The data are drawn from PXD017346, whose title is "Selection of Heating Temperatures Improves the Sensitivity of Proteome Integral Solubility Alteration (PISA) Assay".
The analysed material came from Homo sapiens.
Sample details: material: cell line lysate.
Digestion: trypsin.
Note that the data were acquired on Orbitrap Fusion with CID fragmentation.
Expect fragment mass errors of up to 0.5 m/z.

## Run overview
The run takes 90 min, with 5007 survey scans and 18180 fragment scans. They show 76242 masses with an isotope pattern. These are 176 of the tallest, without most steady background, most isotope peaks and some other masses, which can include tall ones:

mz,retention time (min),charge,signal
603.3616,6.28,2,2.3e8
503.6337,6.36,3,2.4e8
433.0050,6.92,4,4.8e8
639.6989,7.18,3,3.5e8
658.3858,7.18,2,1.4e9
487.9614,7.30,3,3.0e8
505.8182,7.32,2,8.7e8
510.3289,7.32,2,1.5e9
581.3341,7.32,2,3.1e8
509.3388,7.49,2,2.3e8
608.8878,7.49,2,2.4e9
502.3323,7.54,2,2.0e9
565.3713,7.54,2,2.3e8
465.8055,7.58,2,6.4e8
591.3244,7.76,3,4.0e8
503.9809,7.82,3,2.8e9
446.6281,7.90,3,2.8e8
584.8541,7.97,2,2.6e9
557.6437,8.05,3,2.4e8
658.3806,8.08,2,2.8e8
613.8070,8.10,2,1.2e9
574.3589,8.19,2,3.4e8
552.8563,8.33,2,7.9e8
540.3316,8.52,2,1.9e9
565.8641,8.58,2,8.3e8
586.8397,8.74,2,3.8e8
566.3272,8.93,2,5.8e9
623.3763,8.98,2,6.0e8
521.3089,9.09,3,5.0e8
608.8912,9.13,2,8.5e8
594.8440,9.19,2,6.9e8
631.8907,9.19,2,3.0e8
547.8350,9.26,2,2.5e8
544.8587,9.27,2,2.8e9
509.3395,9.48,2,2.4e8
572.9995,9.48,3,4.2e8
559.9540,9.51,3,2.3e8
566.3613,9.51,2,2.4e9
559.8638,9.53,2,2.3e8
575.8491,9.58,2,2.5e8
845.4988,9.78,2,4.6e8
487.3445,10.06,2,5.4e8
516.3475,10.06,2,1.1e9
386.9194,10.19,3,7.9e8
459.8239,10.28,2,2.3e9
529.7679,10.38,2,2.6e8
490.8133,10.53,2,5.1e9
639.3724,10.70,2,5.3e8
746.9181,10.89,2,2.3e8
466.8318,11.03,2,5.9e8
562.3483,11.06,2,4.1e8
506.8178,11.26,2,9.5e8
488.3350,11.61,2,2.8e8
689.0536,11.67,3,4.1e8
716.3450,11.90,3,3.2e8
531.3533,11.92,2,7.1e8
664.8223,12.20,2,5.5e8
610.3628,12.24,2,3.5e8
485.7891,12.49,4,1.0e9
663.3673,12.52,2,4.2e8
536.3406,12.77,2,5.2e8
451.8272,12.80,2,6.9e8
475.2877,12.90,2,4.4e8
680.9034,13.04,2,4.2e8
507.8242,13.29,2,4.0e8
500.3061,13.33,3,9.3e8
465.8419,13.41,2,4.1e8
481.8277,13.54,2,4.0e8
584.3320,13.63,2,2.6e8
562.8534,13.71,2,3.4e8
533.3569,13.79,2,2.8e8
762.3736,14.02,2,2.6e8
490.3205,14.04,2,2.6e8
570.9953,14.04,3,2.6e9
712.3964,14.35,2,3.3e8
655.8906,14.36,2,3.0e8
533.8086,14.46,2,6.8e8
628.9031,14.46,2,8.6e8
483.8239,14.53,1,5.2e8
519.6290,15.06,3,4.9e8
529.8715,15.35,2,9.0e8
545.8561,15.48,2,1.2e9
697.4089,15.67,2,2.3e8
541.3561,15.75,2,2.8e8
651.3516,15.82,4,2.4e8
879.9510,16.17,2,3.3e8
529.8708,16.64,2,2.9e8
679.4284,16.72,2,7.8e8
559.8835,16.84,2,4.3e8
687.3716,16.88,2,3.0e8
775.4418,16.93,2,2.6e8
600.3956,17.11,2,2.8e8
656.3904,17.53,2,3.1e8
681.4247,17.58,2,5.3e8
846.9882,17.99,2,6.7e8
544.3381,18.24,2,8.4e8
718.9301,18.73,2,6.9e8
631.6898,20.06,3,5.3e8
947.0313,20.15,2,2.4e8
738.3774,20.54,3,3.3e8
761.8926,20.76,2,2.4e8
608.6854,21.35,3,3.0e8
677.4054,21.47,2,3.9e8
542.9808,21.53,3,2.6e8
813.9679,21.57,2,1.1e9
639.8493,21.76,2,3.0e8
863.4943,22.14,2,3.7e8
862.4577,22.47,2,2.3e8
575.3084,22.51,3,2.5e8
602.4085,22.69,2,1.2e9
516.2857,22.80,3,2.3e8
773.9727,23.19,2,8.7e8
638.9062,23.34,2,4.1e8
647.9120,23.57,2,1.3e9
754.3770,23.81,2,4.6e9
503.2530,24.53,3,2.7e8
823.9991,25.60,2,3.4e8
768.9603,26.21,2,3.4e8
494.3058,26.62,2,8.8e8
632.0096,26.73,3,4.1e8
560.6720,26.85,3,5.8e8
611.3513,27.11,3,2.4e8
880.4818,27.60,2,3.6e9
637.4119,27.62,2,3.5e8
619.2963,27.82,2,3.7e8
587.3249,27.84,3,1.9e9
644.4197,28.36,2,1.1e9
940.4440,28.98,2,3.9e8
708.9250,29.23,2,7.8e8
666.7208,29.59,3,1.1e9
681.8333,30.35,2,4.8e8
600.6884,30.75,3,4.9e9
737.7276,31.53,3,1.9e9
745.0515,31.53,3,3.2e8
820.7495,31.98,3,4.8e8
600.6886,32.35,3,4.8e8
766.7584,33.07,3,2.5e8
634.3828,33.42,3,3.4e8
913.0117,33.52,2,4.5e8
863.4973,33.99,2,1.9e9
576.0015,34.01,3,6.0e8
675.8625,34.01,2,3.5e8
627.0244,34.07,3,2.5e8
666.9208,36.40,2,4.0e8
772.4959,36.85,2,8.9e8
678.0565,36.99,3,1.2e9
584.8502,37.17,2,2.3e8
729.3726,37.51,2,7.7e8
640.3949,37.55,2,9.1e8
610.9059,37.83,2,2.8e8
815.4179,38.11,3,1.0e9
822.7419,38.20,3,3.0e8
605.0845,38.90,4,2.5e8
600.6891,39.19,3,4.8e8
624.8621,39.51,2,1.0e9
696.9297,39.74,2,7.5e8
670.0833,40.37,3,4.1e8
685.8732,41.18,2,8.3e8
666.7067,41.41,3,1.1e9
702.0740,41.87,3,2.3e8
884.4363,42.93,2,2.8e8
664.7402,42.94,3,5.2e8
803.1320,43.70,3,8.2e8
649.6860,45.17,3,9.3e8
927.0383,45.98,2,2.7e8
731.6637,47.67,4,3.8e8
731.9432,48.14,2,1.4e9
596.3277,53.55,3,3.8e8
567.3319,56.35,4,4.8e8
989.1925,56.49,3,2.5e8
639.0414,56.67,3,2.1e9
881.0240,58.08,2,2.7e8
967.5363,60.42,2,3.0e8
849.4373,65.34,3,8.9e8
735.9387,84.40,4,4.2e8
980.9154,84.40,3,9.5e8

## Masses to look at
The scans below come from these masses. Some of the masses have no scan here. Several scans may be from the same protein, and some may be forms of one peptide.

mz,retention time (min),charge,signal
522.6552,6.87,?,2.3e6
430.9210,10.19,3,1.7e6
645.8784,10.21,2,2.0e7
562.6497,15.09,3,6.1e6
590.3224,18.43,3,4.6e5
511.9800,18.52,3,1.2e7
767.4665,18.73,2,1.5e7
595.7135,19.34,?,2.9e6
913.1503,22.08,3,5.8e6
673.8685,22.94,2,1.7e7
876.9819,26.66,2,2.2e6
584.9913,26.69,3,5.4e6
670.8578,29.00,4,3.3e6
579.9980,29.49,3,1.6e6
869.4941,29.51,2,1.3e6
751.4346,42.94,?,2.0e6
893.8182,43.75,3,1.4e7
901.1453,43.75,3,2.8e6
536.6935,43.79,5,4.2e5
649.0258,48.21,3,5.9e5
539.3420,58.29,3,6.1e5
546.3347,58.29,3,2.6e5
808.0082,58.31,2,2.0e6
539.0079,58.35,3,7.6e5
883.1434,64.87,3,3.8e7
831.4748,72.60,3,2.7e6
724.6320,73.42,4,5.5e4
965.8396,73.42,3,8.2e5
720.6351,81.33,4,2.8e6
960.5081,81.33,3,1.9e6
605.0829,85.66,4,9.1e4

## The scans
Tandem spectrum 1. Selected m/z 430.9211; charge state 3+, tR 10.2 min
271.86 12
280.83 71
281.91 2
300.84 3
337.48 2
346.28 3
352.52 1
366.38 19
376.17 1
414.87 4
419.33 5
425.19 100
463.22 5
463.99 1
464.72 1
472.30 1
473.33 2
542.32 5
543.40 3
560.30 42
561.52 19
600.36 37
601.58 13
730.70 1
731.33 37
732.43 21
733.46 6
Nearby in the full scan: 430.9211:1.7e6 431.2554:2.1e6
Identified fragments:
* 425.19 = parent-H2O^3
* 280.83 = y_3^2
* 560.30 = y_3
* 731.33 = b_4
* 600.36 = b_3
* 732.43 = b_4 isotope
* 366.38 = b_4^2
* 542.32 = y_3-H2O
* 463.22 = y_2
* 414.87 = b_5^2
* 346.28 = y_4^2
* 376.17 = y_1
Possible sequences: {"[+229.1629]-LEQMPSK[+229.1629]": "98%"}
Source protein: Poly [ADP-ribose] polymerase 1 (PARP1, P09874)

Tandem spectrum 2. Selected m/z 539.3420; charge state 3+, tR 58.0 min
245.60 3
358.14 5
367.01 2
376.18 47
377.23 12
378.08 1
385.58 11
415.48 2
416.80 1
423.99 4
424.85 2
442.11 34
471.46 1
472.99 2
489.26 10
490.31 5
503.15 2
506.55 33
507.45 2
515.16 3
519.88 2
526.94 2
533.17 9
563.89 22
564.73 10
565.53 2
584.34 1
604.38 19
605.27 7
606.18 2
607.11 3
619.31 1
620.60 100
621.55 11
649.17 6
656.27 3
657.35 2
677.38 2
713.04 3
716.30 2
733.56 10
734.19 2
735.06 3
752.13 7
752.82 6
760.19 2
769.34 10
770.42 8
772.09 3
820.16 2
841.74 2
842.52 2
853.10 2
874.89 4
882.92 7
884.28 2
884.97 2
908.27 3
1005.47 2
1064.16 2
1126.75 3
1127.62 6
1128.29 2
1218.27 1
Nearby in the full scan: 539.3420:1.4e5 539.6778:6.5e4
Identified fragments:
* 620.60 = b_9^2
* 376.18 = y_1
* 442.11 = b_6^2
* 506.55 = b_7^2
* 563.89 = b_8^2
* 604.38 = y_3
* 377.23 = y_1 isotope
* 385.58 = b_5^2
* 769.34 = b_5
* 489.26 = y_2
* 733.56 = y_4
* 533.17 = parent-H2O^3
* 605.27 = y_3 isotope
* 423.99 = y_5^2
* 1126.75 = b_8
* 656.27 = b_4
* 515.16 = a_3
Possible sequences: {"[+229.1629]-EALLLLEDIK[+229.1629] at M+1": "99%"}
Source protein: Mitochondrial ribonuclease P catalytic subunit (PRORP, O15091)

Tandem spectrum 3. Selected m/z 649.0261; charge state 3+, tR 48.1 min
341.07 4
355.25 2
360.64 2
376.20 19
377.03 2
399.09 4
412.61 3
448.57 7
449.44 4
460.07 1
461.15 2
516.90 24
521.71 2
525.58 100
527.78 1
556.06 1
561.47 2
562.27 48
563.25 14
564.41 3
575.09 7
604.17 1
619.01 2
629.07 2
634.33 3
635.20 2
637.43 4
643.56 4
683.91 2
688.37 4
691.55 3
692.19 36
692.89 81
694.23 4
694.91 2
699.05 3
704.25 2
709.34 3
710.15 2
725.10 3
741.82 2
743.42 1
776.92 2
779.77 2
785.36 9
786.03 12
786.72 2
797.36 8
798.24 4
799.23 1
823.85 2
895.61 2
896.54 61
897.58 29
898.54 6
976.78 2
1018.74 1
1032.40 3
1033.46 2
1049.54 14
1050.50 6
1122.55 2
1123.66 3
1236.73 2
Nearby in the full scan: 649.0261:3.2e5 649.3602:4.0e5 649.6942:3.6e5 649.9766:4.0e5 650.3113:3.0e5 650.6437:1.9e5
Identified fragments:
* 525.58 = y_6^2
* 896.54 = b_5
* 562.27 = y_2
* 692.19 = b_9^2
* 897.58 = b_5 isotope
* 376.20 = y_1
* 563.25 = y_2 isotope
* 1049.54 = y_6
* 785.36 = b_10^2
* 797.36 = b_4
* 1050.50 = y_6 isotope
* 798.24 = b_4 isotope
* 709.34 = y_3
* 634.33 = b_3
* 355.25 = y_3^2
* 377.03 = y_1 isotope
* 710.15 = y_3 isotope
* 1122.55 = b_7
Possible sequences: {"[+229.1629]-LQYYVPENFWK[+229.1629]": "99%"}
Source protein: Ubiquitin carboxyl-terminal hydrolase 24 (USP24, Q9UPU5)

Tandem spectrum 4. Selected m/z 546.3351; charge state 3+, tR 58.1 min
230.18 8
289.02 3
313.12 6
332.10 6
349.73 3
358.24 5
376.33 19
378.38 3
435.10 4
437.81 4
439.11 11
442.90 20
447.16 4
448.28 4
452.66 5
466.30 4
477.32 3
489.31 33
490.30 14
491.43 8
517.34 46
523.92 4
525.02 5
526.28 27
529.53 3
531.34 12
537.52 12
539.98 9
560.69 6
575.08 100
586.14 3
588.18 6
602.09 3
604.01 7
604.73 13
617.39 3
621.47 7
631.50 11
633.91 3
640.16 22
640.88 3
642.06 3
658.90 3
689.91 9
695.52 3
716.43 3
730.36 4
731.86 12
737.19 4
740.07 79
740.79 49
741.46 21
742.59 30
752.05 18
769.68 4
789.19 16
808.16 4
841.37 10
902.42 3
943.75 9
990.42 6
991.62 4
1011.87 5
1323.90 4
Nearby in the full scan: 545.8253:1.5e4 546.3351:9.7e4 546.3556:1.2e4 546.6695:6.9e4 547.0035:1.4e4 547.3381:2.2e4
Identified fragments:
* 575.08 = b_8^2
* 517.34 = b_7^2
* 489.31 = y_2
* 640.16 = y_9^2
* 376.33 = y_1
* 490.30 = y_2 isotope
* 604.73 = y_8^2
* 358.24 = y_1-H2O
* 769.68 = b_5
* 378.38 = y_4^2
Possible sequences: {"[+229.1629]-EALLLLEDIK[+229.1629] with a sodium ion in place of a proton (+21.982 Da) (unlocalised)": "40%"}
Source protein: Mitochondrial ribonuclease P catalytic subunit (PRORP, O15091), if the peptide is right

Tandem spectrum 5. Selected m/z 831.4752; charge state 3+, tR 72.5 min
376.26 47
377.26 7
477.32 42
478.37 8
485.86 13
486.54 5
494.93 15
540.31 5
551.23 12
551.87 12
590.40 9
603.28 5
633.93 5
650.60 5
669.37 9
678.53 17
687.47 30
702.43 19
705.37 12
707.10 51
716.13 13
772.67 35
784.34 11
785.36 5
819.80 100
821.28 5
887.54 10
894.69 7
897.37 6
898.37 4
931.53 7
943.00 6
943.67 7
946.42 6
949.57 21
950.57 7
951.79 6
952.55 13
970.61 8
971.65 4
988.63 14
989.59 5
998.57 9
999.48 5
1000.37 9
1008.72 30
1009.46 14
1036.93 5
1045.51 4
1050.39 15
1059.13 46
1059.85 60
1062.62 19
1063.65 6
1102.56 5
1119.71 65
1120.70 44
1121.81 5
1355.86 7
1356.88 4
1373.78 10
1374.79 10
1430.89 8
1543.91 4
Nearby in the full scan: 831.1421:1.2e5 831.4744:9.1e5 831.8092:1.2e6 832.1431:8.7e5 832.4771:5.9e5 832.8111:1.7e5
Identified fragments:
* 1119.71 = b_8
* 707.10 = b_11-H2O^2
* 376.26 = y_1
* 1120.70 = b_8 isotope
* 477.32 = y_2
* 772.67 = b_12^2
* 1008.72 = b_16^2
* 687.47 = y_10^2 or y_4-H2O
* 949.57 = y_6
* 702.43 = b_4
* 1062.62 = y_7
* 678.53 = y_10-H2O^2
* 494.93 = b_7^2
* 988.63 = b_7
* 716.13 = b_11^2
* 705.37 = y_4
* 887.54 = b_6
* 1373.78 = y_10
* 1374.79 = y_10 isotope
* 590.40 = y_3
* 478.37 = y_2 isotope
* 970.61 = b_7-H2O
* 1430.89 = b_11
* 931.53 = y_6-H2O
* 1355.86 = y_10-H2O
* 894.69 = b_14^2
* 950.57 = y_6 isotope
* 377.26 = b_1
* 943.00 = b_15-H2O^2
* 1063.65 = y_7 isotope
* 1102.56 = b_8-NH3
* 603.28 = b_3
* 989.59 = b_7 isotope
* 1356.88 = y_10-H2O isotope
* 1045.51 = y_7-NH3
* 1543.91 = b_12
Possible sequences: {"[+229.1629]-FLLVGQTMPTLLDEDLTK[+229.1629]": "99%"}
Source protein: Ubiquitin carboxyl-terminal hydrolase 24 (USP24, Q9UPU5)

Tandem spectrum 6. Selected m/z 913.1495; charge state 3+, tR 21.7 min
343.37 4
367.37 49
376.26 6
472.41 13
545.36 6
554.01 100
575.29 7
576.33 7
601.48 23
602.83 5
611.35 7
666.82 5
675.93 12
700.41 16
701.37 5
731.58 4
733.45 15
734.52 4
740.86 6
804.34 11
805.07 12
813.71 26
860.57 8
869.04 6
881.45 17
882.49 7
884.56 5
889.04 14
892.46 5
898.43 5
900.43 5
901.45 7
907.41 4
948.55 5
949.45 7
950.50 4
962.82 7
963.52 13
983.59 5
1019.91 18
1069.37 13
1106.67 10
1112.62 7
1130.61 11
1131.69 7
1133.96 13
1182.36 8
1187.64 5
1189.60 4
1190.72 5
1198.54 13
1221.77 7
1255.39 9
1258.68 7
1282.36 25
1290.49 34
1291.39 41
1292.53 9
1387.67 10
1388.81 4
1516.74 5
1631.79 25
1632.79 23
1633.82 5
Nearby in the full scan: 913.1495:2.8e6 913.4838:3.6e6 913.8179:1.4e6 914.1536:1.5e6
Identified fragments:
* 554.01 = y_6^2
* 367.37 = y_2^2
* 1631.79 = b_13
* 601.48 = b_3
* 1632.79 = b_13 isotope
* 1019.91 = y_15^2
* 700.41 = b_4
* 733.45 = y_2
* 1069.37 = y_16^2
* 1133.96 = y_17^2
* 472.41 = b_2
* 1198.54 = y_18^2
* 675.93 = y_8^2
* 1130.61 = b_8
* 804.34 = y_11^2
* 1106.67 = y_6
* 1387.67 = b_11
* 1221.77 = y_7
* 1258.68 = b_10
* 611.35 = y_7^2
* 1131.69 = b_8 isotope
* 1112.62 = b_8-H2O
* 740.86 = y_9^2
* 869.04 = y_12^2
* 376.26 = y_1
* 701.37 = b_4 isotope
* 900.43 = b_6
* 983.59 = b_7-H2O
* 1187.64 = b_9
* 1516.74 = b_12
* 731.58 = y_9-H2O^2
* 343.37 = b_1
* 1388.81 = b_11 isotope
* 734.52 = y_2 isotope
Possible sequences: {"[+229.1629]-LEEVLSTEGAEEN[+0.9840]GNSDK[+229.1629]K[+229.1629]": "99%"}
Source protein: Protein phosphatase 1G (PPM1G, O15355)

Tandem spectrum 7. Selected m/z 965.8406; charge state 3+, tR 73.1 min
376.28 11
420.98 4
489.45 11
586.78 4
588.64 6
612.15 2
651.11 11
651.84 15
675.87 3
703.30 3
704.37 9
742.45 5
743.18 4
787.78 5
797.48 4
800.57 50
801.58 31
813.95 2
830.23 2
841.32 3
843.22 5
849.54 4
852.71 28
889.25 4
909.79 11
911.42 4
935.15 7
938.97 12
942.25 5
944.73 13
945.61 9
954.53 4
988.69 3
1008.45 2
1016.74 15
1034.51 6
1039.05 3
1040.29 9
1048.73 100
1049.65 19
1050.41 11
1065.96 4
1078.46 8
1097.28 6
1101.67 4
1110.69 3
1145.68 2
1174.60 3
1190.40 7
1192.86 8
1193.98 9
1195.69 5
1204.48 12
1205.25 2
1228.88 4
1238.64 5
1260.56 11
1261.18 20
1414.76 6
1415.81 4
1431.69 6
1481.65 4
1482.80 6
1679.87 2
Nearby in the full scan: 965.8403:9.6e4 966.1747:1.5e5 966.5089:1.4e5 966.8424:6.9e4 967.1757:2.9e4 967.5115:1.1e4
Identified fragments:
* 1048.73 = b_15^2
* 800.57 = y_5
* 801.58 = y_5 isotope
* 852.71 = b_12^2
* 651.84 = b_9^2
* 1204.48 = b_18^2
* 909.79 = b_13^2
* 376.28 = y_1
* 1260.56 = b_19^2 or y_19^2
* 489.45 = y_2
* 704.37 = b_4
* 1192.86 = y_8
* 1078.46 = y_7
* 588.64 = y_3
* 1414.76 = b_10
* 1481.65 = y_10
* 954.53 = y_14^2
* 1415.81 = b_10 isotope
* 1101.67 = b_7
* 703.30 = y_4
* 1174.60 = y_8-H2O
* 841.32 = b_5
* 988.69 = b_6
* 1145.68 = b_17-H2O^2
Possible sequences: {"[+229.1629]-M[+15.9949]TLLHFLAELC[+57.0215]ENDYPDVLK[+229.1629]": "99%"}
Source protein: Protein diaphanous homolog 1 (DIAPH1, O60610)

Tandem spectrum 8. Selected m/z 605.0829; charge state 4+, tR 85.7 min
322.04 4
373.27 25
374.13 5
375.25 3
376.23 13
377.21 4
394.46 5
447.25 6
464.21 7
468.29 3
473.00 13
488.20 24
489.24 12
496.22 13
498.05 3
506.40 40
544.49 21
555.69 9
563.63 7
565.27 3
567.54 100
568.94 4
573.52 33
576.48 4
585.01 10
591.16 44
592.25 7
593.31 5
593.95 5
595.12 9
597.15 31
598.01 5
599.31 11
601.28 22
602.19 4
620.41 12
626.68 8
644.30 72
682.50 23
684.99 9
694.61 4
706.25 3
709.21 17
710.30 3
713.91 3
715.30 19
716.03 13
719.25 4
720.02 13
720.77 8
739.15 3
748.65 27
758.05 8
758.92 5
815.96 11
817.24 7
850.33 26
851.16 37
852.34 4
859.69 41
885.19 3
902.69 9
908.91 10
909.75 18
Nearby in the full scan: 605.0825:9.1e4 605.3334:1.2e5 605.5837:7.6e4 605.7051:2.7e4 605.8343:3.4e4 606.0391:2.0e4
Identified fragments: none
Possible sequences: unknown

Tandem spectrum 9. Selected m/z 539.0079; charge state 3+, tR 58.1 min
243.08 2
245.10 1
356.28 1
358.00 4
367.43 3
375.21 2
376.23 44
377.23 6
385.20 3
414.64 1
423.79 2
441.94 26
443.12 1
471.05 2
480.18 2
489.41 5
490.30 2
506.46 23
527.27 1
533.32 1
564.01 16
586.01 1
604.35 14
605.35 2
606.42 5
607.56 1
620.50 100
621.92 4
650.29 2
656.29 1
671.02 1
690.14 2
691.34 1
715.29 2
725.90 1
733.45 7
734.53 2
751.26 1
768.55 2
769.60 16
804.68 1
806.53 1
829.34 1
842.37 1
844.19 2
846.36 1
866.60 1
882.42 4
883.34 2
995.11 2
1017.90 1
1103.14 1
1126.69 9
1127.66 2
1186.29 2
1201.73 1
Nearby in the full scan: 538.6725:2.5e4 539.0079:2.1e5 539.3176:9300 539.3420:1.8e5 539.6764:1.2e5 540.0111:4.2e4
Identified fragments:
* 620.50 = b_9^2
* 376.23 = y_1
* 441.94 = b_6^2
* 506.46 = b_7^2
* 769.60 = b_5
* 564.01 = b_8^2
* 604.35 = y_3
* 1126.69 = b_8
* 733.45 = y_4
* 377.23 = y_1 isotope
* 489.41 = y_2
* 882.42 = b_6
* 367.43 = y_4^2
* 385.20 = b_5^2
* 1127.66 = b_8 isotope
* 734.53 = y_4 isotope
* 423.79 = y_5^2
* 605.35 = y_3 isotope
* 883.34 = b_6 isotope
Possible sequences: {"[+229.1629]-EALLLLEDIK[+229.1629]": "99%"}
Source protein: Mitochondrial ribonuclease P catalytic subunit (PRORP, O15091)

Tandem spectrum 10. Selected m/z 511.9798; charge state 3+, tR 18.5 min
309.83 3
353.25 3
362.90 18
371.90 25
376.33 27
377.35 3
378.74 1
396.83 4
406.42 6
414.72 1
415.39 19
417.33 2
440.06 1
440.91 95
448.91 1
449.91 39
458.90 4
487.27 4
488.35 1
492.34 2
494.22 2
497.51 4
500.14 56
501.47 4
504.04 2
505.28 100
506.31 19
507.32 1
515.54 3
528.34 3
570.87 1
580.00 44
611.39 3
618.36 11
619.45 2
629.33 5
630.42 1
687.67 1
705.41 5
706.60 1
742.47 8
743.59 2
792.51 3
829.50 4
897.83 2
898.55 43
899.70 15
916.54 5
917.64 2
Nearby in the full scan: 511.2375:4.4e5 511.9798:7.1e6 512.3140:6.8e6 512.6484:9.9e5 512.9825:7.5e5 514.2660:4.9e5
Identified fragments:
* 505.28 = y_2
* 580.00 = b_10^2
* 449.91 = b_8-H2O^2
* 376.33 = y_1
* 371.90 = b_6^2
* 415.39 = b_7^2
* 506.31 = y_2 isotope
* 362.90 = b_6-H2O^2
* 618.36 = y_3
* 742.47 = b_6
* 629.33 = b_5
* 916.54 = b_8
* 705.41 = y_4
* 458.90 = b_8^2
* 829.50 = b_7
* 396.83 = y_5^2
* 487.27 = y_2-H2O
* 353.25 = y_4^2
* 792.51 = y_5
* 515.54 = b_9^2
* 528.34 = b_4
* 611.39 = b_5-H2O
* 377.35 = y_1 isotope
* 309.83 = y_3^2
* 619.45 = y_3 isotope
* 917.64 = b_8 isotope
* 743.59 = b_6 isotope
* 488.35 = y_2-H2O isotope
* 630.42 = b_5 isotope
* 706.60 = y_4 isotope
Possible sequences: {"[+229.1629]-AAGVTISSIEK[+229.1629]": "99%"}
Source protein: Pyrroline-5-carboxylate reductase 1, mitochondrial (PYCR1, P32322)

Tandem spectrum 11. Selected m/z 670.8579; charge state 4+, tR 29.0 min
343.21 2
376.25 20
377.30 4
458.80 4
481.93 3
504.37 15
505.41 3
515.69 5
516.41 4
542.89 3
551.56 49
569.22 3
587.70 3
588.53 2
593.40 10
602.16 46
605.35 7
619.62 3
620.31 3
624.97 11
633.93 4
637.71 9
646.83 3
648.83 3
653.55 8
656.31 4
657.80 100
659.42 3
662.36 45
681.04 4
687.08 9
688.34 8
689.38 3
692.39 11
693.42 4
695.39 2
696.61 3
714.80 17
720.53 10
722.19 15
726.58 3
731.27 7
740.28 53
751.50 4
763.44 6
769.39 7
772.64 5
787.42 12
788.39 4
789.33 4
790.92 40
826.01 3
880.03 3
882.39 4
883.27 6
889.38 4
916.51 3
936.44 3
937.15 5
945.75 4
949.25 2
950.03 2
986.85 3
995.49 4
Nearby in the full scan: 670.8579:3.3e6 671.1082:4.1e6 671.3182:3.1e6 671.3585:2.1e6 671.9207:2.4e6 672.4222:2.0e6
Identified fragments:
* 740.28 = y_12^2
* 790.92 = y_13^2
* 376.25 = y_1
* 504.37 = y_2
* 787.42 = b_5
* 624.97 = y_10-H2O^2
* 692.39 = y_4
* 688.34 = b_4
* 769.39 = b_5-H2O
* 605.35 = y_3
* 693.42 = y_4 isotope
* 633.93 = y_10^2
* 377.30 = y_1 isotope
* 788.39 = b_5 isotope
* 689.38 = b_4 isotope
* 505.41 = y_2 isotope
* 916.51 = b_6
* 826.01 = y_14^2
Possible sequences: {"[+229.1629]-EETVVENATPDYAAGLVSTQK[+229.1629]": "99%"}
Source protein: Negative elongation factor A (NELFA, Q9H3P2)

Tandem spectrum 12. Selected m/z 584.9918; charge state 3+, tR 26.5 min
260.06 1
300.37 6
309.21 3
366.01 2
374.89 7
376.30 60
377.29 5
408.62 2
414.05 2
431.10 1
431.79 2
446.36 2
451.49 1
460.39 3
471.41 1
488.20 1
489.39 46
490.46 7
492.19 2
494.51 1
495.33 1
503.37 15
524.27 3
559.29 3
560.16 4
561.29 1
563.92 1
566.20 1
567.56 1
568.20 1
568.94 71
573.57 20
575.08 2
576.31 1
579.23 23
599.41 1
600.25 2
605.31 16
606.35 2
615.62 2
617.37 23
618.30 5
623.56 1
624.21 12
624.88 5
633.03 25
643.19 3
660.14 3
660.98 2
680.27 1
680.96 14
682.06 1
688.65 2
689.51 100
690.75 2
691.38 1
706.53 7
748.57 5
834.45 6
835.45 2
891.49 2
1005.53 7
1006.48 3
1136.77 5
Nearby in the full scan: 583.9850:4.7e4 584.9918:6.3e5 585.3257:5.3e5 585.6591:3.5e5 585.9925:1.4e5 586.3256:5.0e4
Identified fragments:
* 689.51 = b_10^2
* 568.94 = b_8^2
* 376.30 = y_1
* 489.39 = y_2
* 633.03 = b_9^2
* 617.37 = y_3
* 579.23 = parent-H2O^3
* 605.31 = b_3
* 503.37 = b_7^2
* 490.46 = y_2 isotope
* 1005.53 = b_7
* 374.89 = y_4^2
* 706.53 = b_4
* 834.45 = b_5
* 1136.77 = b_8
* 377.29 = y_1 isotope
* 618.30 = y_3 isotope
* 748.57 = y_4
* 309.21 = y_3^2
* 460.39 = y_6^2
* 1006.48 = b_7 isotope
* 524.27 = y_7^2
* 606.35 = b_3 isotope
* 891.49 = b_6
* 446.36 = b_6^2
* 835.45 = b_5 isotope
Possible sequences: {"[+229.1629]-MMITQGNMQLK[+229.1629]": "99%"}
Source protein: LYR motif-containing protein 2 (LYRM2, Q9NU23)

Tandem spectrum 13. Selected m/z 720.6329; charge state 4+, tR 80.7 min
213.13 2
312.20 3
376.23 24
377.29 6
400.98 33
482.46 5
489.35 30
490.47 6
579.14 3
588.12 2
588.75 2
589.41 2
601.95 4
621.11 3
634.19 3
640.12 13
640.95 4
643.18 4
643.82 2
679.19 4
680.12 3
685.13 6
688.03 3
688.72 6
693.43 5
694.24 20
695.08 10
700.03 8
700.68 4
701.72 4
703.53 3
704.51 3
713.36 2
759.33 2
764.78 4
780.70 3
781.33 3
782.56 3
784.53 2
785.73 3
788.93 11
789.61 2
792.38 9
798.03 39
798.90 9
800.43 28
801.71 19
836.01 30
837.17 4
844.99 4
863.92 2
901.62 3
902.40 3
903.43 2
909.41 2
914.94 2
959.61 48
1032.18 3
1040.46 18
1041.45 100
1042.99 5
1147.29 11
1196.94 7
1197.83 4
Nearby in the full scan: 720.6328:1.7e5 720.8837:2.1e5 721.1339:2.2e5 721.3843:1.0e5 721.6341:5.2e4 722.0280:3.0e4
Compared with scan 7, this peptide measures about 16.00 Da lighter. Shared peaks include scan 7's y_1, y_2, y_4 and y_5. Shifted by that mass, divided by the ion's charge: that scan's b_13^2 to 901.62, b_15^2 to 1040.46.
Identified fragments:
* 798.03 = y_11^2
* 400.98 = y_5^2
* 489.35 = y_2
* 800.43 = y_5
* 376.23 = y_1
* 1040.46 = b_15^2
* 788.93 = y_11-H2O^2
* 700.03 = b_10^2
* 377.29 = y_1 isotope
* 490.47 = y_2 isotope
* 901.62 = b_13^2
* 703.53 = y_4
Possible sequences: {"[+229.1629]-MTLLHFLAELC[+57.0215]ENDYPDVLK[+229.1629]": "99%"}
Source protein: Protein diaphanous homolog 1 (DIAPH1, O60610)

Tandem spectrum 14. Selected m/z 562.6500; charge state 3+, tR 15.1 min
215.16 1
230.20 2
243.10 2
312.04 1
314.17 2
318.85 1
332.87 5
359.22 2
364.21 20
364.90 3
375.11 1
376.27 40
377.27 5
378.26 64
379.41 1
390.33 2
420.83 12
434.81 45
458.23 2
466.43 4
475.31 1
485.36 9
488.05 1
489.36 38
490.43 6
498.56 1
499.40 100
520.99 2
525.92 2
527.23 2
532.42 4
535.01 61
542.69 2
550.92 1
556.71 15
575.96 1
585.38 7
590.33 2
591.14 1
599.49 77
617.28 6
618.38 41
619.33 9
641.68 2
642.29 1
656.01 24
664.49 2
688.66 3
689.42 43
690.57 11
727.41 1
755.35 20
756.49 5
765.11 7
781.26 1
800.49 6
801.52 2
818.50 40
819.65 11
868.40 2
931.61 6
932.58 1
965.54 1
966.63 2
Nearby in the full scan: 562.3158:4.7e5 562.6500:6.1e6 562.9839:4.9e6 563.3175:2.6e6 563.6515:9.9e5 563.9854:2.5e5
Identified fragments:
* 499.40 = b_6^2
* 599.49 = b_8^2
* 378.26 = b_4^2
* 535.01 = y_7^2 or b_7^2
* 434.81 = b_5^2
* 689.42 = y_4
* 618.38 = y_3
* 818.50 = y_5
* 376.27 = y_1
* 489.36 = y_2
* 656.01 = b_9^2
* 755.35 = b_4
* 556.71 = parent-H2O^3
* 690.57 = y_4 isotope
* 819.65 = y_5 isotope
* 619.33 = y_3 isotope
* 490.43 = y_2 isotope
* 800.49 = y_5-H2O
* 931.61 = y_6
* 756.49 = b_4 isotope
* 377.27 = y_1 isotope
* 466.43 = y_6^2
* 868.40 = b_5
* 359.22 = b_1
* 801.52 = y_5-H2O isotope
* 932.58 = y_6 isotope
Possible sequences: {"[+229.1629]-EVC[+57.0215]HLEAELK[+229.1629]": "99%"}
Source protein: Centromere protein F (CENPF, P49454)

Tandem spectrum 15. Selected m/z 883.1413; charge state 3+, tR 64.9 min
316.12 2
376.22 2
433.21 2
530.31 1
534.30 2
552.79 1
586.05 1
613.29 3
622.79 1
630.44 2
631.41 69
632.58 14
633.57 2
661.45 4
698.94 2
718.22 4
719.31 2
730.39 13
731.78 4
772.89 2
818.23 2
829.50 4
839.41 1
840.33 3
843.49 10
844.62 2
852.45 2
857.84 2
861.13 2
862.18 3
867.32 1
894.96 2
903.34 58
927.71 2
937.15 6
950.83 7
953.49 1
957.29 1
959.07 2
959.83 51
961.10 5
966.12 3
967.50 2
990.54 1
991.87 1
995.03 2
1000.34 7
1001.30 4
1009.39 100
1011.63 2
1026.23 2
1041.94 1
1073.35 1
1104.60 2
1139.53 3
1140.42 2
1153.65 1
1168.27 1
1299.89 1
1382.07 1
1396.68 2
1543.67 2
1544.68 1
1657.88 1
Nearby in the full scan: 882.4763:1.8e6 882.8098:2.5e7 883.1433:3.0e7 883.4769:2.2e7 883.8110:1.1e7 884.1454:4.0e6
Identified fragments:
* 1009.39 = b_16^2 or b_8-NH3
* 631.41 = y_4
* 903.34 = b_14^2
* 959.83 = b_15^2
* 632.58 = y_4 isotope
* 730.39 = y_5
* 843.49 = y_6
* 661.45 = b_3
* 718.22 = b_4
* 829.50 = b_13^2
* 1139.53 = b_9
* 613.29 = y_4-H2O
* 698.94 = b_11^2
* 844.62 = y_6 isotope
* 376.22 = y_1
* 316.12 = y_4^2
* 433.21 = y_2
* 1140.42 = b_9 isotope
* 1396.68 = b_11
* 1543.67 = b_12
* 719.31 = b_4 isotope
* 1544.68 = b_12 isotope
Possible sequences: {"[+229.1629]-WNMGPPGGLQEFNFIVPTGK[+229.1629]": "99%"}
Source protein: Far upstream element-binding protein 1 (FUBP1, Q96AE4)

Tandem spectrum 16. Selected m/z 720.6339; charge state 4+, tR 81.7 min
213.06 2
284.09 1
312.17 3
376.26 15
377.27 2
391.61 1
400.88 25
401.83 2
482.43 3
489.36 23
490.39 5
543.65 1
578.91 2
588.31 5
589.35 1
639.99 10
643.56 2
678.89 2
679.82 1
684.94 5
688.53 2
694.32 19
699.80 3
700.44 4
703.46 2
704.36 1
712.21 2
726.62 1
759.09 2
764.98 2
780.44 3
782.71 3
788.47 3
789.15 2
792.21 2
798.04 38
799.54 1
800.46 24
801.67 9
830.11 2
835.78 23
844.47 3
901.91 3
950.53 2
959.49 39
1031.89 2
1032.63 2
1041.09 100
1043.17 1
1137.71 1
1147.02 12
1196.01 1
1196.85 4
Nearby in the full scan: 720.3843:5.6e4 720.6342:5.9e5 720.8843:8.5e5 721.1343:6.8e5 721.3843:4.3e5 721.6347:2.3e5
The same precursor as scan 13. The peaks in common include scan 13's b_10^2, y_1, y_2, y_4, y_5, y_5^2 and y_11^2.
Identified fragments:
* 798.04 = y_11^2
* 400.88 = y_5^2
* 800.46 = y_5
* 489.36 = y_2
* 376.26 = y_1
* 1147.02 = b_17^2
* 490.39 = y_2 isotope
* 588.31 = y_3
* 844.47 = b_12^2
* 699.80 = b_10^2
* 482.43 = y_6^2
* 703.46 = y_4
* 578.91 = b_8^2
* 377.27 = y_1 isotope
* 688.53 = b_4
* 643.56 = b_9^2
* 589.35 = y_3 isotope
* 704.36 = y_4 isotope
Possible sequences: {"[+229.1629]-MTLLHFLAELC[+57.0215]ENDYPDVLK[+229.1629]": "99%"}
Source protein: Protein diaphanous homolog 1 (DIAPH1, O60610)

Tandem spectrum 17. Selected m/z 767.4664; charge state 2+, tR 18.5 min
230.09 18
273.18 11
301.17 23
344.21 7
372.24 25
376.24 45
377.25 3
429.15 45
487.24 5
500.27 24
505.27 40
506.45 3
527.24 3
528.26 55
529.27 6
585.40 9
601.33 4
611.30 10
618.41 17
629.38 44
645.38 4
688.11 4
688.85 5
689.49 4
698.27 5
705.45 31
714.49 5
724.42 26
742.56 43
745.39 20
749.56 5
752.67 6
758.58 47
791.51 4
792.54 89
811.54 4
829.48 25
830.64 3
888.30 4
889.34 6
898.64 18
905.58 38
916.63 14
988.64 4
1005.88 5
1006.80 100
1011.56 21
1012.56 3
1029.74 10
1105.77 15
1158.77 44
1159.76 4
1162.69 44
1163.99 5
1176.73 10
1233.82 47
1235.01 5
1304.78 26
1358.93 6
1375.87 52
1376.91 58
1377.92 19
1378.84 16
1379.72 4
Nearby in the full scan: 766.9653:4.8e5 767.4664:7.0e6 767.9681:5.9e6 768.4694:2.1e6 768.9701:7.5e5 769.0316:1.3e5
Same neutral mass as scan 10, in a different charge state and at about the same time. The peaks in common include that scan's b_6, b_7, b_8, y_1, y_2, y_3, y_4 and y_5.
Identified fragments:
* 792.54 = y_5
* 528.26 = b_4
* 1233.82 = y_10
* 758.58 = parent-H2O^2
* 376.24 = y_1
* 429.15 = b_3
* 629.38 = b_5
* 1162.69 = y_9
* 1158.77 = b_10
* 742.56 = b_6
* 505.27 = y_2
* 905.58 = y_6
* 705.45 = y_4
* 724.42 = b_6-H2O
* 372.24 = b_2
* 829.48 = b_7
* 500.27 = a_4
* 301.17 = b_1
* 1011.56 = b_9-H2O
* 898.64 = b_8-H2O
* 618.41 = y_3
* 1105.77 = y_8
* 916.63 = b_8
* 273.18 = a_1
* 1029.74 = b_9
* 611.30 = b_5-H2O
* 344.21 = a_2
* 529.27 = b_4 isotope
* 1235.01 = y_10 isotope
* 487.24 = y_2-H2O
* 714.49 = a_6
* 1159.76 = b_10 isotope
* 811.54 = b_7-H2O
* 988.64 = y_7-H2O
* 1012.56 = b_9-H2O isotope
* 830.64 = b_7 isotope
* 377.25 = y_1 isotope
* 506.45 = y_2 isotope
Possible sequences: {"[+229.1629]-AAGVTISSIEK[+229.1629]": "99%"}
Source protein: Pyrroline-5-carboxylate reductase 1, mitochondrial (PYCR1, P32322)

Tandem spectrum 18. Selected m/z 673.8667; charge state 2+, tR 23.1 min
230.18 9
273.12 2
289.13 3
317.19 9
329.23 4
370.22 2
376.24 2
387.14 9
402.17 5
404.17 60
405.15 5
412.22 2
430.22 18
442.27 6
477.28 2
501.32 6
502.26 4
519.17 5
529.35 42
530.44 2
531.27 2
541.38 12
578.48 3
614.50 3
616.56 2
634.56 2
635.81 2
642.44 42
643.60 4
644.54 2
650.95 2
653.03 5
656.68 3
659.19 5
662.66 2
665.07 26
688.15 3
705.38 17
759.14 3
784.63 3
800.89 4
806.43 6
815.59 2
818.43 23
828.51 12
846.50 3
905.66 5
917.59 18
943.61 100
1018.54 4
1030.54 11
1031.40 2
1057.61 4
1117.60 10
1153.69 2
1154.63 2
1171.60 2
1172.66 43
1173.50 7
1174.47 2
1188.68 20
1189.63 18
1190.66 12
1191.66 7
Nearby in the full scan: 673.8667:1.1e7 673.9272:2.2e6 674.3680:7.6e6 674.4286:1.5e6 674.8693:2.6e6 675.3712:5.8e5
Identified fragments:
* 943.61 = b_6
* 404.17 = y_3
* 1172.66 = b_8
* 642.44 = b_4
* 529.35 = b_3
* 665.07 = parent-H2O^2
* 818.43 = y_6
* 430.22 = b_2
* 917.59 = y_7
* 705.38 = y_5
* 828.51 = b_5
* 1030.54 = y_8
* 317.19 = b_1
* 387.14 = y_3-NH3
* 1173.50 = b_8 isotope
* 501.32 = a_3
* 405.15 = y_3 isotope
* 519.17 = y_4
* 643.60 = b_4 isotope
* 1057.61 = b_7
* 289.13 = a_1
* 614.50 = a_4
* 530.44 = b_3 isotope
* 1031.40 = y_8 isotope
* 412.22 = b_2-H2O
* 1154.63 = b_8-H2O
* 273.12 = y_2-NH3
Possible sequences: {"[+229.1629]-SLVIWDNDR": "99%"}
Source protein: Retinoid-binding protein 7 (RBP7, Q96R05)

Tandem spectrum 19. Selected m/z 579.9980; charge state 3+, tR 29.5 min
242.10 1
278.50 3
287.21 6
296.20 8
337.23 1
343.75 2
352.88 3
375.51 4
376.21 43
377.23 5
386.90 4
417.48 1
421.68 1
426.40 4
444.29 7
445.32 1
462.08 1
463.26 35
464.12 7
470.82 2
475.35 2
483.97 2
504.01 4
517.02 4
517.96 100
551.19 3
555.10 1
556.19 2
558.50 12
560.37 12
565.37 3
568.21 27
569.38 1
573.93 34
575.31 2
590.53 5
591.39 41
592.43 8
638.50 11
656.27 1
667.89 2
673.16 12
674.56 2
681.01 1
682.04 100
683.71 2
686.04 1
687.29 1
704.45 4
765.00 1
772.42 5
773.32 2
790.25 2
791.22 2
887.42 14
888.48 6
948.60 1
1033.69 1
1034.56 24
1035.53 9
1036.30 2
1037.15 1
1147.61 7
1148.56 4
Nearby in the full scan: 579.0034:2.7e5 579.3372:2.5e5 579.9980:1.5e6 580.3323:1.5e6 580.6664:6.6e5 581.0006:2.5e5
Identified fragments:
* 682.04 = b_10^2
* 517.96 = b_7^2
* 376.21 = y_1
* 591.39 = y_3
* 463.26 = y_2
* 1034.56 = b_7
* 887.42 = b_6
* 673.16 = b_10-H2O^2 or b_4
* 638.50 = b_9^2 or y_9-H2O^2
* 1035.53 = b_7 isotope
* 592.43 = y_3 isotope
* 296.20 = y_3^2
* 1147.61 = b_8
* 444.29 = b_6^2
* 464.12 = y_2 isotope
* 888.48 = b_6 isotope
* 772.42 = b_5
* 377.23 = y_1 isotope
* 704.45 = y_4
* 386.90 = b_5^2
* 1148.56 = b_8 isotope
* 426.40 = y_5^2
* 352.88 = y_4^2
* 565.37 = b_8-H2O^2
* 773.32 = b_5 isotope
* 483.97 = y_6^2
Possible sequences: {"[+229.1629]-SQEVVDFIQSK[+229.1629]": "99%"}
Source protein: Protein phosphatase 1G (PPM1G, O15355)

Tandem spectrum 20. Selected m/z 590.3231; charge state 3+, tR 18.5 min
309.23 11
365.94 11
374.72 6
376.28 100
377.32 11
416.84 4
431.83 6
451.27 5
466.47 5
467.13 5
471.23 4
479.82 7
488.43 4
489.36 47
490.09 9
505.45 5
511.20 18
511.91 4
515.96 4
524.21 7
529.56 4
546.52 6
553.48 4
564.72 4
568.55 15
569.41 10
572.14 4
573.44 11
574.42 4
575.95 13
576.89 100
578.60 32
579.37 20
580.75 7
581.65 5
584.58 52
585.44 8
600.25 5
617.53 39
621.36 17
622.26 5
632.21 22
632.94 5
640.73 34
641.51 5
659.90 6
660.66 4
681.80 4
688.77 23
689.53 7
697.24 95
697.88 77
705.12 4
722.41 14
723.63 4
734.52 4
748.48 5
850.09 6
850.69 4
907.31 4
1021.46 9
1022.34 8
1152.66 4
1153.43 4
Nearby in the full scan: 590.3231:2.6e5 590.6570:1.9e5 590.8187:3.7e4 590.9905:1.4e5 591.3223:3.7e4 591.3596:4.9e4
Relative to scan 12, the neutral mass is about 15.99 Da heavier. Shared peaks include that scan's y_1, y_2, y_3, y_3^2, y_4, y_4^2 and y_7^2. Shifted by that mass, divided by the ion's charge: that scan's b_3 to 621.36, b_4 to 722.41, b_7 to 1021.46, b_7^2 to 511.20, b_8 to 1152.66.
Identified fragments:
* 576.89 = b_8^2
* 376.28 = y_1
* 697.24 = b_10^2
* 584.58 = parent-H2O^3
* 489.36 = y_2
* 617.53 = y_3
* 640.73 = b_9^2
* 511.20 = b_7^2
* 621.36 = b_3
* 722.41 = b_4
* 309.23 = y_3^2
* 377.32 = y_1 isotope
* 1021.46 = b_7
* 524.21 = y_7^2
* 374.72 = y_4^2
* 431.83 = y_5^2
* 622.26 = b_3 isotope
* 748.48 = y_4
* 1152.66 = b_8
* 705.12 = y_10^2
Possible sequences: {"[+229.1629]-MM[+15.9949]ITQGNMQLK[+229.1629]": "75%", "[+229.1629]-M[+15.9949]MITQGNMQLK[+229.1629]": "20%"}
Source protein: LYR motif-containing protein 2 (LYRM2, Q9NU23)

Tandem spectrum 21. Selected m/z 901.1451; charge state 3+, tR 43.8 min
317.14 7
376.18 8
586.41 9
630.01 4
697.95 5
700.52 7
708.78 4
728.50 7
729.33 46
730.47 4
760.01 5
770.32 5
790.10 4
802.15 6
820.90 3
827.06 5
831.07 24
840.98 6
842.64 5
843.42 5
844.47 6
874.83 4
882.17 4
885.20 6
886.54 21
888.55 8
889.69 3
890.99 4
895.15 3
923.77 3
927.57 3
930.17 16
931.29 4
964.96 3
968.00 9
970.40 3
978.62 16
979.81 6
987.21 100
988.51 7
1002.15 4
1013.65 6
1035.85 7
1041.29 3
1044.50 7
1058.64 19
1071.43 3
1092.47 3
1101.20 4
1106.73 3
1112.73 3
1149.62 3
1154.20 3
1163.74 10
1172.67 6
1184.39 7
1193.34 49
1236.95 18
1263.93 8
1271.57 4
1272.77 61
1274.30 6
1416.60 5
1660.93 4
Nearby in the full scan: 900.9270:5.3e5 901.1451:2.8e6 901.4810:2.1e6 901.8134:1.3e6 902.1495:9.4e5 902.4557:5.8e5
Identified fragments:
* 987.21 = y_16^2
* 1193.34 = y_20^2
* 729.33 = b_5
* 831.07 = y_13^2
* 1058.64 = b_18^2
* 930.17 = y_15^2
* 1163.74 = b_20^2
* 586.41 = y_3
* 376.18 = y_1
* 700.52 = y_4
* 317.14 = b_1
* 1044.50 = y_17^2
* 843.42 = b_6
* 1416.60 = y_11
* 1101.20 = y_18^2
* 730.47 = b_5 isotope
* 1660.93 = y_13
* 708.78 = y_11^2
* 1092.47 = y_8
Possible sequences: {"[+229.1629]-SPSLDNPTPFPNLGPSENPLK[+229.1629] with a sodium ion in place of a proton (+21.982 Da) (unlocalised)": "90%"}
Source protein: Interferon regulatory factor 3 (IRF3, Q14653)

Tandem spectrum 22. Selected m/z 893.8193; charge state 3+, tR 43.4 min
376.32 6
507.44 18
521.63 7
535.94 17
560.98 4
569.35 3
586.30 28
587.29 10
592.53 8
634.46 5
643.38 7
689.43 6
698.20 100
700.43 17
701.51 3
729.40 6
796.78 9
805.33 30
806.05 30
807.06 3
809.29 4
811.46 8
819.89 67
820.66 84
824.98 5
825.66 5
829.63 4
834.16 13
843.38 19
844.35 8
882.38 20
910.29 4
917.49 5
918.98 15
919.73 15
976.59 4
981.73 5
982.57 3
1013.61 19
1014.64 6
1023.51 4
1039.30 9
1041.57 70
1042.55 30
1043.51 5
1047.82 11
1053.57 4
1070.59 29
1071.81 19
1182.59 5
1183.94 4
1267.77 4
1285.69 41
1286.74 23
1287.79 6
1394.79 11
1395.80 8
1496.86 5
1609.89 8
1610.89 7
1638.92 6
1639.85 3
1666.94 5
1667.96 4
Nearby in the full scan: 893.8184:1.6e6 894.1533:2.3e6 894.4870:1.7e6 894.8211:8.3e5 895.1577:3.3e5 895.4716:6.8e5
Relative to scan 21, this peptide measures about 21.98 Da lighter. The peaks in common include that scan's b_5, b_6, y_1 and y_4. Moved by the same mass, divided by the ion's charge: that scan's b_18^2 to 1047.82, y_8 to 1070.59, y_11 to 1394.79, y_11^2 to 698.20, y_13 to 1638.92.
Identified fragments:
* 698.20 = y_11^2
* 1041.57 = b_8
* 819.89 = y_13^2
* 1285.69 = b_10
* 805.33 = b_13^2
* 1042.55 = b_8 isotope
* 1070.59 = y_8
* 586.30 = y_3 or a_4
* 1286.74 = b_10 isotope
* 882.38 = b_15^2
* 843.38 = b_6
* 1013.61 = y_7
* 507.44 = y_7^2
* 535.94 = y_8^2
* 700.43 = y_4
* 918.98 = y_15^2
* 834.16 = b_14^2
* 1394.79 = y_11
* 1047.82 = b_18^2
* 592.53 = y_9^2
* 1609.89 = b_13
* 1395.80 = y_11 isotope
* 844.35 = b_6 isotope
* 1610.89 = b_13 isotope
* 643.38 = b_10^2
* 376.32 = y_1
* 729.40 = b_5
* 1014.64 = y_7 isotope
* 1638.92 = y_13
* 634.46 = b_10-H2O^2
* 1666.94 = b_14
* 1496.86 = b_12
* 824.98 = b_14-H2O^2
* 1182.59 = y_20^2
* 829.63 = y_5
* 1023.51 = b_8-H2O
* 1053.57 = y_8-NH3
* 1667.96 = b_14 isotope
* 1639.85 = y_13 isotope
* 701.51 = y_4 isotope
* 569.35 = y_3-NH3
Possible sequences: {"[+229.1629]-SPSLDNPTPFPNLGPSENPLK[+229.1629]": "99%"}
Source protein: Interferon regulatory factor 3 (IRF3, Q14653)

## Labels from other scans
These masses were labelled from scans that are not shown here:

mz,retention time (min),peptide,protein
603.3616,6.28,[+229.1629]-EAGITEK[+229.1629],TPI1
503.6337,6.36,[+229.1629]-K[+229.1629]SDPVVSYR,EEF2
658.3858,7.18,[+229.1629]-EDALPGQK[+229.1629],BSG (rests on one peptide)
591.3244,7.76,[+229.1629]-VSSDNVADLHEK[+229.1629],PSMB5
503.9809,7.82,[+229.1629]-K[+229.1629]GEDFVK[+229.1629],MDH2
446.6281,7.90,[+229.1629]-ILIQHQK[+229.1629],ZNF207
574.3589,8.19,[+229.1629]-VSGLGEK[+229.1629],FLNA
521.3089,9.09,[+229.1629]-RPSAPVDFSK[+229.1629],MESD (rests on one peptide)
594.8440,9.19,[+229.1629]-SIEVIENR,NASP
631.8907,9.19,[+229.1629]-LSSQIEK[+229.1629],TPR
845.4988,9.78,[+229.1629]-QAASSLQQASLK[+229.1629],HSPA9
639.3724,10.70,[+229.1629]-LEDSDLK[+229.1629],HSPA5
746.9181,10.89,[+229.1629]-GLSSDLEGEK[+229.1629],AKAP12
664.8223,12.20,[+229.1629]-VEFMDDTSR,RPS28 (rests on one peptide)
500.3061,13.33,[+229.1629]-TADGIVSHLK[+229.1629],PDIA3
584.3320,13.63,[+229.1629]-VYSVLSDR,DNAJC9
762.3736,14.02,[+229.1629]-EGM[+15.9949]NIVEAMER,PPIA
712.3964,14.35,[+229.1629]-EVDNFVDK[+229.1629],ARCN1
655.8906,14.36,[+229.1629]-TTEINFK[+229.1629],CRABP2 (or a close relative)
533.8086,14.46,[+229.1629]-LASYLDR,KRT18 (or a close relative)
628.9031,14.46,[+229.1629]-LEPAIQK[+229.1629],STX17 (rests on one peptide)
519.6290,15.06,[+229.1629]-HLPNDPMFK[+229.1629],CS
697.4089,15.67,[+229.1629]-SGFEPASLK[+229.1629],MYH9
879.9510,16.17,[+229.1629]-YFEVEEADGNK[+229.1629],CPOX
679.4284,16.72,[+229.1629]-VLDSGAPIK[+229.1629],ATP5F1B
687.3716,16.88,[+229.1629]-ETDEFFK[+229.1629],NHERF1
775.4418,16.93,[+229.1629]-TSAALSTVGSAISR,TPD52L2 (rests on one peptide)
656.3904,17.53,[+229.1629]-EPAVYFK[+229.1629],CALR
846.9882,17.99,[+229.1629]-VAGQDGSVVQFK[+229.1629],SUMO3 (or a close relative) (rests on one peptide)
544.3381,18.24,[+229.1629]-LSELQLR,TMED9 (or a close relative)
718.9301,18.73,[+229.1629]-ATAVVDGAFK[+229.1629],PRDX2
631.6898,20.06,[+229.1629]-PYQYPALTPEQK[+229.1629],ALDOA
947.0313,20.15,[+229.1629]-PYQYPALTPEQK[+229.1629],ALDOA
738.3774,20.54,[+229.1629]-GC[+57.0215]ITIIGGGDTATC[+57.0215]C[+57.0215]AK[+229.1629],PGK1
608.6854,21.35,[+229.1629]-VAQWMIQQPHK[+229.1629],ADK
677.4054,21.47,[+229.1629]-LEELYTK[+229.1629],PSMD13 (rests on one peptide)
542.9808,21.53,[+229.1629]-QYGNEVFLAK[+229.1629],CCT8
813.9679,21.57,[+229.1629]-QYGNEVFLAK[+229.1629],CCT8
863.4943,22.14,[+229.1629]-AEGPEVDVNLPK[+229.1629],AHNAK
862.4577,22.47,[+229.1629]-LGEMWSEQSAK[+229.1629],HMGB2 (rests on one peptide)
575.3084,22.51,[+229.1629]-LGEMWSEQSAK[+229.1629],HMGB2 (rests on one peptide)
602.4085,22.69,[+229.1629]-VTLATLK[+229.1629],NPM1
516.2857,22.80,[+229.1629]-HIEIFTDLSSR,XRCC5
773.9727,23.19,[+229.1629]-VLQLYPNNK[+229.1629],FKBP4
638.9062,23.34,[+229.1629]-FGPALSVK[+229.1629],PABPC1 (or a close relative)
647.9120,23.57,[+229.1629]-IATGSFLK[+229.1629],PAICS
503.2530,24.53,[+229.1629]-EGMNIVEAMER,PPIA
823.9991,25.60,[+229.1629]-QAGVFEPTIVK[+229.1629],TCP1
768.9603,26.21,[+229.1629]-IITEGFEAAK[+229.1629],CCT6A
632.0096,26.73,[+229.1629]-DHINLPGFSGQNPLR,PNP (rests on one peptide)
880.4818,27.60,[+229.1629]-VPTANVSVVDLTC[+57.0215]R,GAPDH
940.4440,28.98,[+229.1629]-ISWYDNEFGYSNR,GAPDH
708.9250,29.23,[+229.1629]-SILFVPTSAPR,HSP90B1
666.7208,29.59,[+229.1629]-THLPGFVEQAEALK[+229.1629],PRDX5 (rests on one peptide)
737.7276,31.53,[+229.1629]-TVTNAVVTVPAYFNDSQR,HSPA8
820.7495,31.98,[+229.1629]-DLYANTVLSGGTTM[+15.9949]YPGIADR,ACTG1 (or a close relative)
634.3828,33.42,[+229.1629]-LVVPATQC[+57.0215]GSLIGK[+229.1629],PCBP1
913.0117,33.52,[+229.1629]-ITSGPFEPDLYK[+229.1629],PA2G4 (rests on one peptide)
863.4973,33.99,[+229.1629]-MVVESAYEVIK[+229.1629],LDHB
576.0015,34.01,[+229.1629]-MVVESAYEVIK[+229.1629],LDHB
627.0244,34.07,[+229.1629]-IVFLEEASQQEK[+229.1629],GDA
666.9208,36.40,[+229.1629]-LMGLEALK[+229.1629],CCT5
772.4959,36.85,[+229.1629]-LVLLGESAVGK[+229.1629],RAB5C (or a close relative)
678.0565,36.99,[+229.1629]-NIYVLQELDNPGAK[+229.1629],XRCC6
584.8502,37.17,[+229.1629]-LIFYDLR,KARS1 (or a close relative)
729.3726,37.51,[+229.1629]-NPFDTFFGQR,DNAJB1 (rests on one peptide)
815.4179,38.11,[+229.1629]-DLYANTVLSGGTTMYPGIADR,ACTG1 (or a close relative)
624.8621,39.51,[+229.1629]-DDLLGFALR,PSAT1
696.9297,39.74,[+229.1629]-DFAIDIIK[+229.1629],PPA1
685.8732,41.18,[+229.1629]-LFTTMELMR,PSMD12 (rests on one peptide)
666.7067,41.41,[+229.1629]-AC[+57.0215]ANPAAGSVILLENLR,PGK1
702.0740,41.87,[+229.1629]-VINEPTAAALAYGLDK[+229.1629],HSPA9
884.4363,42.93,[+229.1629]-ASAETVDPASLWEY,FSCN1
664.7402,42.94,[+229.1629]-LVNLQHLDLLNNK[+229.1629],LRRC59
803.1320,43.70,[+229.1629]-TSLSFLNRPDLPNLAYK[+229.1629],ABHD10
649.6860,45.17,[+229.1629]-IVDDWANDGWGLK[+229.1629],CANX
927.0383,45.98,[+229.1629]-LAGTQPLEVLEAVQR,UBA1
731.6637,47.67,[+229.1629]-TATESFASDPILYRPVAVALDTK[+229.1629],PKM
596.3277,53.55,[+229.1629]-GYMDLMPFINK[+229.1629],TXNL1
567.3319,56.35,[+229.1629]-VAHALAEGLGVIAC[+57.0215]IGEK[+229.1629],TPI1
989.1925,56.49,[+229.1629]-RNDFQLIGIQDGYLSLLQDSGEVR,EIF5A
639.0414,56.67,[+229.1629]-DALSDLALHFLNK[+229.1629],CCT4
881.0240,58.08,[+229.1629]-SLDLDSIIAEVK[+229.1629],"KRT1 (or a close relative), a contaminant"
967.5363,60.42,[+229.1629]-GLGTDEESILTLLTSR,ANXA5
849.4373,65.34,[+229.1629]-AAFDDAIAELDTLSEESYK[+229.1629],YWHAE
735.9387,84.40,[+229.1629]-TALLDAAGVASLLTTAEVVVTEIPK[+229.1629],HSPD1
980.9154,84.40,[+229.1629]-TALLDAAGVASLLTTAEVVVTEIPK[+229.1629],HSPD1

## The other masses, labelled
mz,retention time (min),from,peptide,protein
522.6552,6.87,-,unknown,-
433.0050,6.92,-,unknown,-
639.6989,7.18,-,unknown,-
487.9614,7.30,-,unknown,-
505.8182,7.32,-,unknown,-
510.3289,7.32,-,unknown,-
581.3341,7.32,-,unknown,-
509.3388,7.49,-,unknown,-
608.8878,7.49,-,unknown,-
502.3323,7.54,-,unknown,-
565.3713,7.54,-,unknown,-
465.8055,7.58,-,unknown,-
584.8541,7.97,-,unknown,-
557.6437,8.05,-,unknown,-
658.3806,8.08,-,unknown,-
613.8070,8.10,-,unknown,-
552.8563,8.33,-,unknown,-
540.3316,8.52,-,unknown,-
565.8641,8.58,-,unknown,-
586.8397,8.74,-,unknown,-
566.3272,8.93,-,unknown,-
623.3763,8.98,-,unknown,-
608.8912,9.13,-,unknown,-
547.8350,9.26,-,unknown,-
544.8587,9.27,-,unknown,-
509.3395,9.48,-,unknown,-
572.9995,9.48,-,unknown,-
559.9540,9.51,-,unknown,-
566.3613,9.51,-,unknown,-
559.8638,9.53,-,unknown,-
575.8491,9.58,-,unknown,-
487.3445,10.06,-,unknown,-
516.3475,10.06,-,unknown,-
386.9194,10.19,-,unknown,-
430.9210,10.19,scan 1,[+229.1629]-LEQMPSK[+229.1629],PARP1
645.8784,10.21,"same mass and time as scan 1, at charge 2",[+229.1629]-LEQMPSK[+229.1629],PARP1
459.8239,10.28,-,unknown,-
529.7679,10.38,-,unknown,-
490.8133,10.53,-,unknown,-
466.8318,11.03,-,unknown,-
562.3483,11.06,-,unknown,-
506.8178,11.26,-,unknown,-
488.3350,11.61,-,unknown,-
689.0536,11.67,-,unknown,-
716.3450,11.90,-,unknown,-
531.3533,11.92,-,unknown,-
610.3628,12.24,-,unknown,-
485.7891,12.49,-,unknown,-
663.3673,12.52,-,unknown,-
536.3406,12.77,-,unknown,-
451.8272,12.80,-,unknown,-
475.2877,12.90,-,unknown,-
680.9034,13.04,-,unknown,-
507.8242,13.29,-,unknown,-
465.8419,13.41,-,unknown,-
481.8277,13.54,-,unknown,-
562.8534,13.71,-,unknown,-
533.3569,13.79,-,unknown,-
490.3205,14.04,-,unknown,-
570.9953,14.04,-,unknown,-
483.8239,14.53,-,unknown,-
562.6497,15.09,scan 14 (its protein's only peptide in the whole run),[+229.1629]-EVC[+57.0215]HLEAELK[+229.1629],CENPF (rests on one peptide)
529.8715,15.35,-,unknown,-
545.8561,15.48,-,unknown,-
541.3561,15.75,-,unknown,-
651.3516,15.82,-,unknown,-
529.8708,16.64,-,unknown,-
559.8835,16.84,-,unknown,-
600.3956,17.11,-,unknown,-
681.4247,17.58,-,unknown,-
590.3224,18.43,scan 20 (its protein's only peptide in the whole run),[+229.1629]-MM[+15.9949]ITQGNMQLK[+229.1629] (site uncertain),LYRM2 (rests on one peptide)
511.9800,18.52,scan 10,[+229.1629]-AAGVTISSIEK[+229.1629],PYCR1
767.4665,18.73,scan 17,[+229.1629]-AAGVTISSIEK[+229.1629],PYCR1
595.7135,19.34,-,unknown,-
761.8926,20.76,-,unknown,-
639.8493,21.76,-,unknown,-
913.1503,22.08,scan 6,[+229.1629]-LEEVLSTEGAEEN[+0.9840]GNSDK[+229.1629]K[+229.1629],PPM1G
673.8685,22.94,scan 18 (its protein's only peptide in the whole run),[+229.1629]-SLVIWDNDR,RBP7 (rests on one peptide)
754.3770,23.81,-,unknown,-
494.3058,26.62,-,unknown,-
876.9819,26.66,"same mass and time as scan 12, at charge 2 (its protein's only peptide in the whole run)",[+229.1629]-MMITQGNMQLK[+229.1629],LYRM2 (rests on one peptide)
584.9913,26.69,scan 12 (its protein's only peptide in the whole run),[+229.1629]-MMITQGNMQLK[+229.1629],LYRM2 (rests on one peptide)
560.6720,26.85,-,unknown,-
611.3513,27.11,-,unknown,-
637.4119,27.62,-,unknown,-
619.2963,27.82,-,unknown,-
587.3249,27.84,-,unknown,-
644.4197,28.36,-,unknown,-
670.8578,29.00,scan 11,[+229.1629]-EETVVENATPDYAAGLVSTQK[+229.1629],NELFA
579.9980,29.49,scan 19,[+229.1629]-SQEVVDFIQSK[+229.1629],PPM1G
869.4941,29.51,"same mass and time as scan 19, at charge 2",[+229.1629]-SQEVVDFIQSK[+229.1629],PPM1G
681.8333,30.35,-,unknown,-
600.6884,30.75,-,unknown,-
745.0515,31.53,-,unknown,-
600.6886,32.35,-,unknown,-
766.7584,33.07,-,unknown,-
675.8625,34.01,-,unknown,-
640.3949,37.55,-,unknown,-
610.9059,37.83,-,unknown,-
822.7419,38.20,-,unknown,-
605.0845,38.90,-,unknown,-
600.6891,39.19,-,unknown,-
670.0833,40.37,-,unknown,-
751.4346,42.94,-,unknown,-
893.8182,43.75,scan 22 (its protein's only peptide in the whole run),[+229.1629]-SPSLDNPTPFPNLGPSENPLK[+229.1629],IRF3 (rests on one peptide)
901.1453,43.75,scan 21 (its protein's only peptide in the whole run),[+229.1629]-SPSLDNPTPFPNLGPSENPLK[+229.1629] + a sodium ion in place of a proton (+21.982 Da) (site open),IRF3 (rests on one peptide)
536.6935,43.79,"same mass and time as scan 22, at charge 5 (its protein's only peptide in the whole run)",[+229.1629]-SPSLDNPTPFPNLGPSENPLK[+229.1629],IRF3 (rests on one peptide)
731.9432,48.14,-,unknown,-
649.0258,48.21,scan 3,[+229.1629]-LQYYVPENFWK[+229.1629],USP24
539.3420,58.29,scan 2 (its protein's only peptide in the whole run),[+229.1629]-EALLLLEDIK[+229.1629] at M+1,PRORP (rests on one peptide)
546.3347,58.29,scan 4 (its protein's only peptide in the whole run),"[+229.1629]-EALLLLEDIK[+229.1629] and a sodium ion in place of a proton (+21.982 Da), position not fixed by the fragments (only a guess)","PRORP, if the peptide is right (rests on one peptide)"
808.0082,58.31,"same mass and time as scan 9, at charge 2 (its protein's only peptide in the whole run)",[+229.1629]-EALLLLEDIK[+229.1629],PRORP (rests on one peptide)
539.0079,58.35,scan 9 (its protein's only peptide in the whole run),[+229.1629]-EALLLLEDIK[+229.1629],PRORP (rests on one peptide)
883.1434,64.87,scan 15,[+229.1629]-WNMGPPGGLQEFNFIVPTGK[+229.1629],FUBP1
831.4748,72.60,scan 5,[+229.1629]-FLLVGQTMPTLLDEDLTK[+229.1629],USP24
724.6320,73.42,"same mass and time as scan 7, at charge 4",[+229.1629]-M[+15.9949]TLLHFLAELC[+57.0215]ENDYPDVLK[+229.1629],DIAPH1
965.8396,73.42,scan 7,[+229.1629]-M[+15.9949]TLLHFLAELC[+57.0215]ENDYPDVLK[+229.1629],DIAPH1
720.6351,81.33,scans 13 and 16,[+229.1629]-MTLLHFLAELC[+57.0215]ENDYPDVLK[+229.1629],DIAPH1
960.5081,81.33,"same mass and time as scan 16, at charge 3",[+229.1629]-MTLLHFLAELC[+57.0215]ENDYPDVLK[+229.1629],DIAPH1
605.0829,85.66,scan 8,unknown,-

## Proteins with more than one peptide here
- Scans 3 and 5: 2 peptides of Ubiquitin carboxyl-terminal hydrolase 24 (USP24, Q9UPU5). These scans cover residues 1245-1262 and 1747-1757 of its 2620 residues.
- Scans 6 and 19: 2 peptides of Protein phosphatase 1G (PPM1G, O15355). These scans cover residues 449-459 and 522-540 of its 546 residues.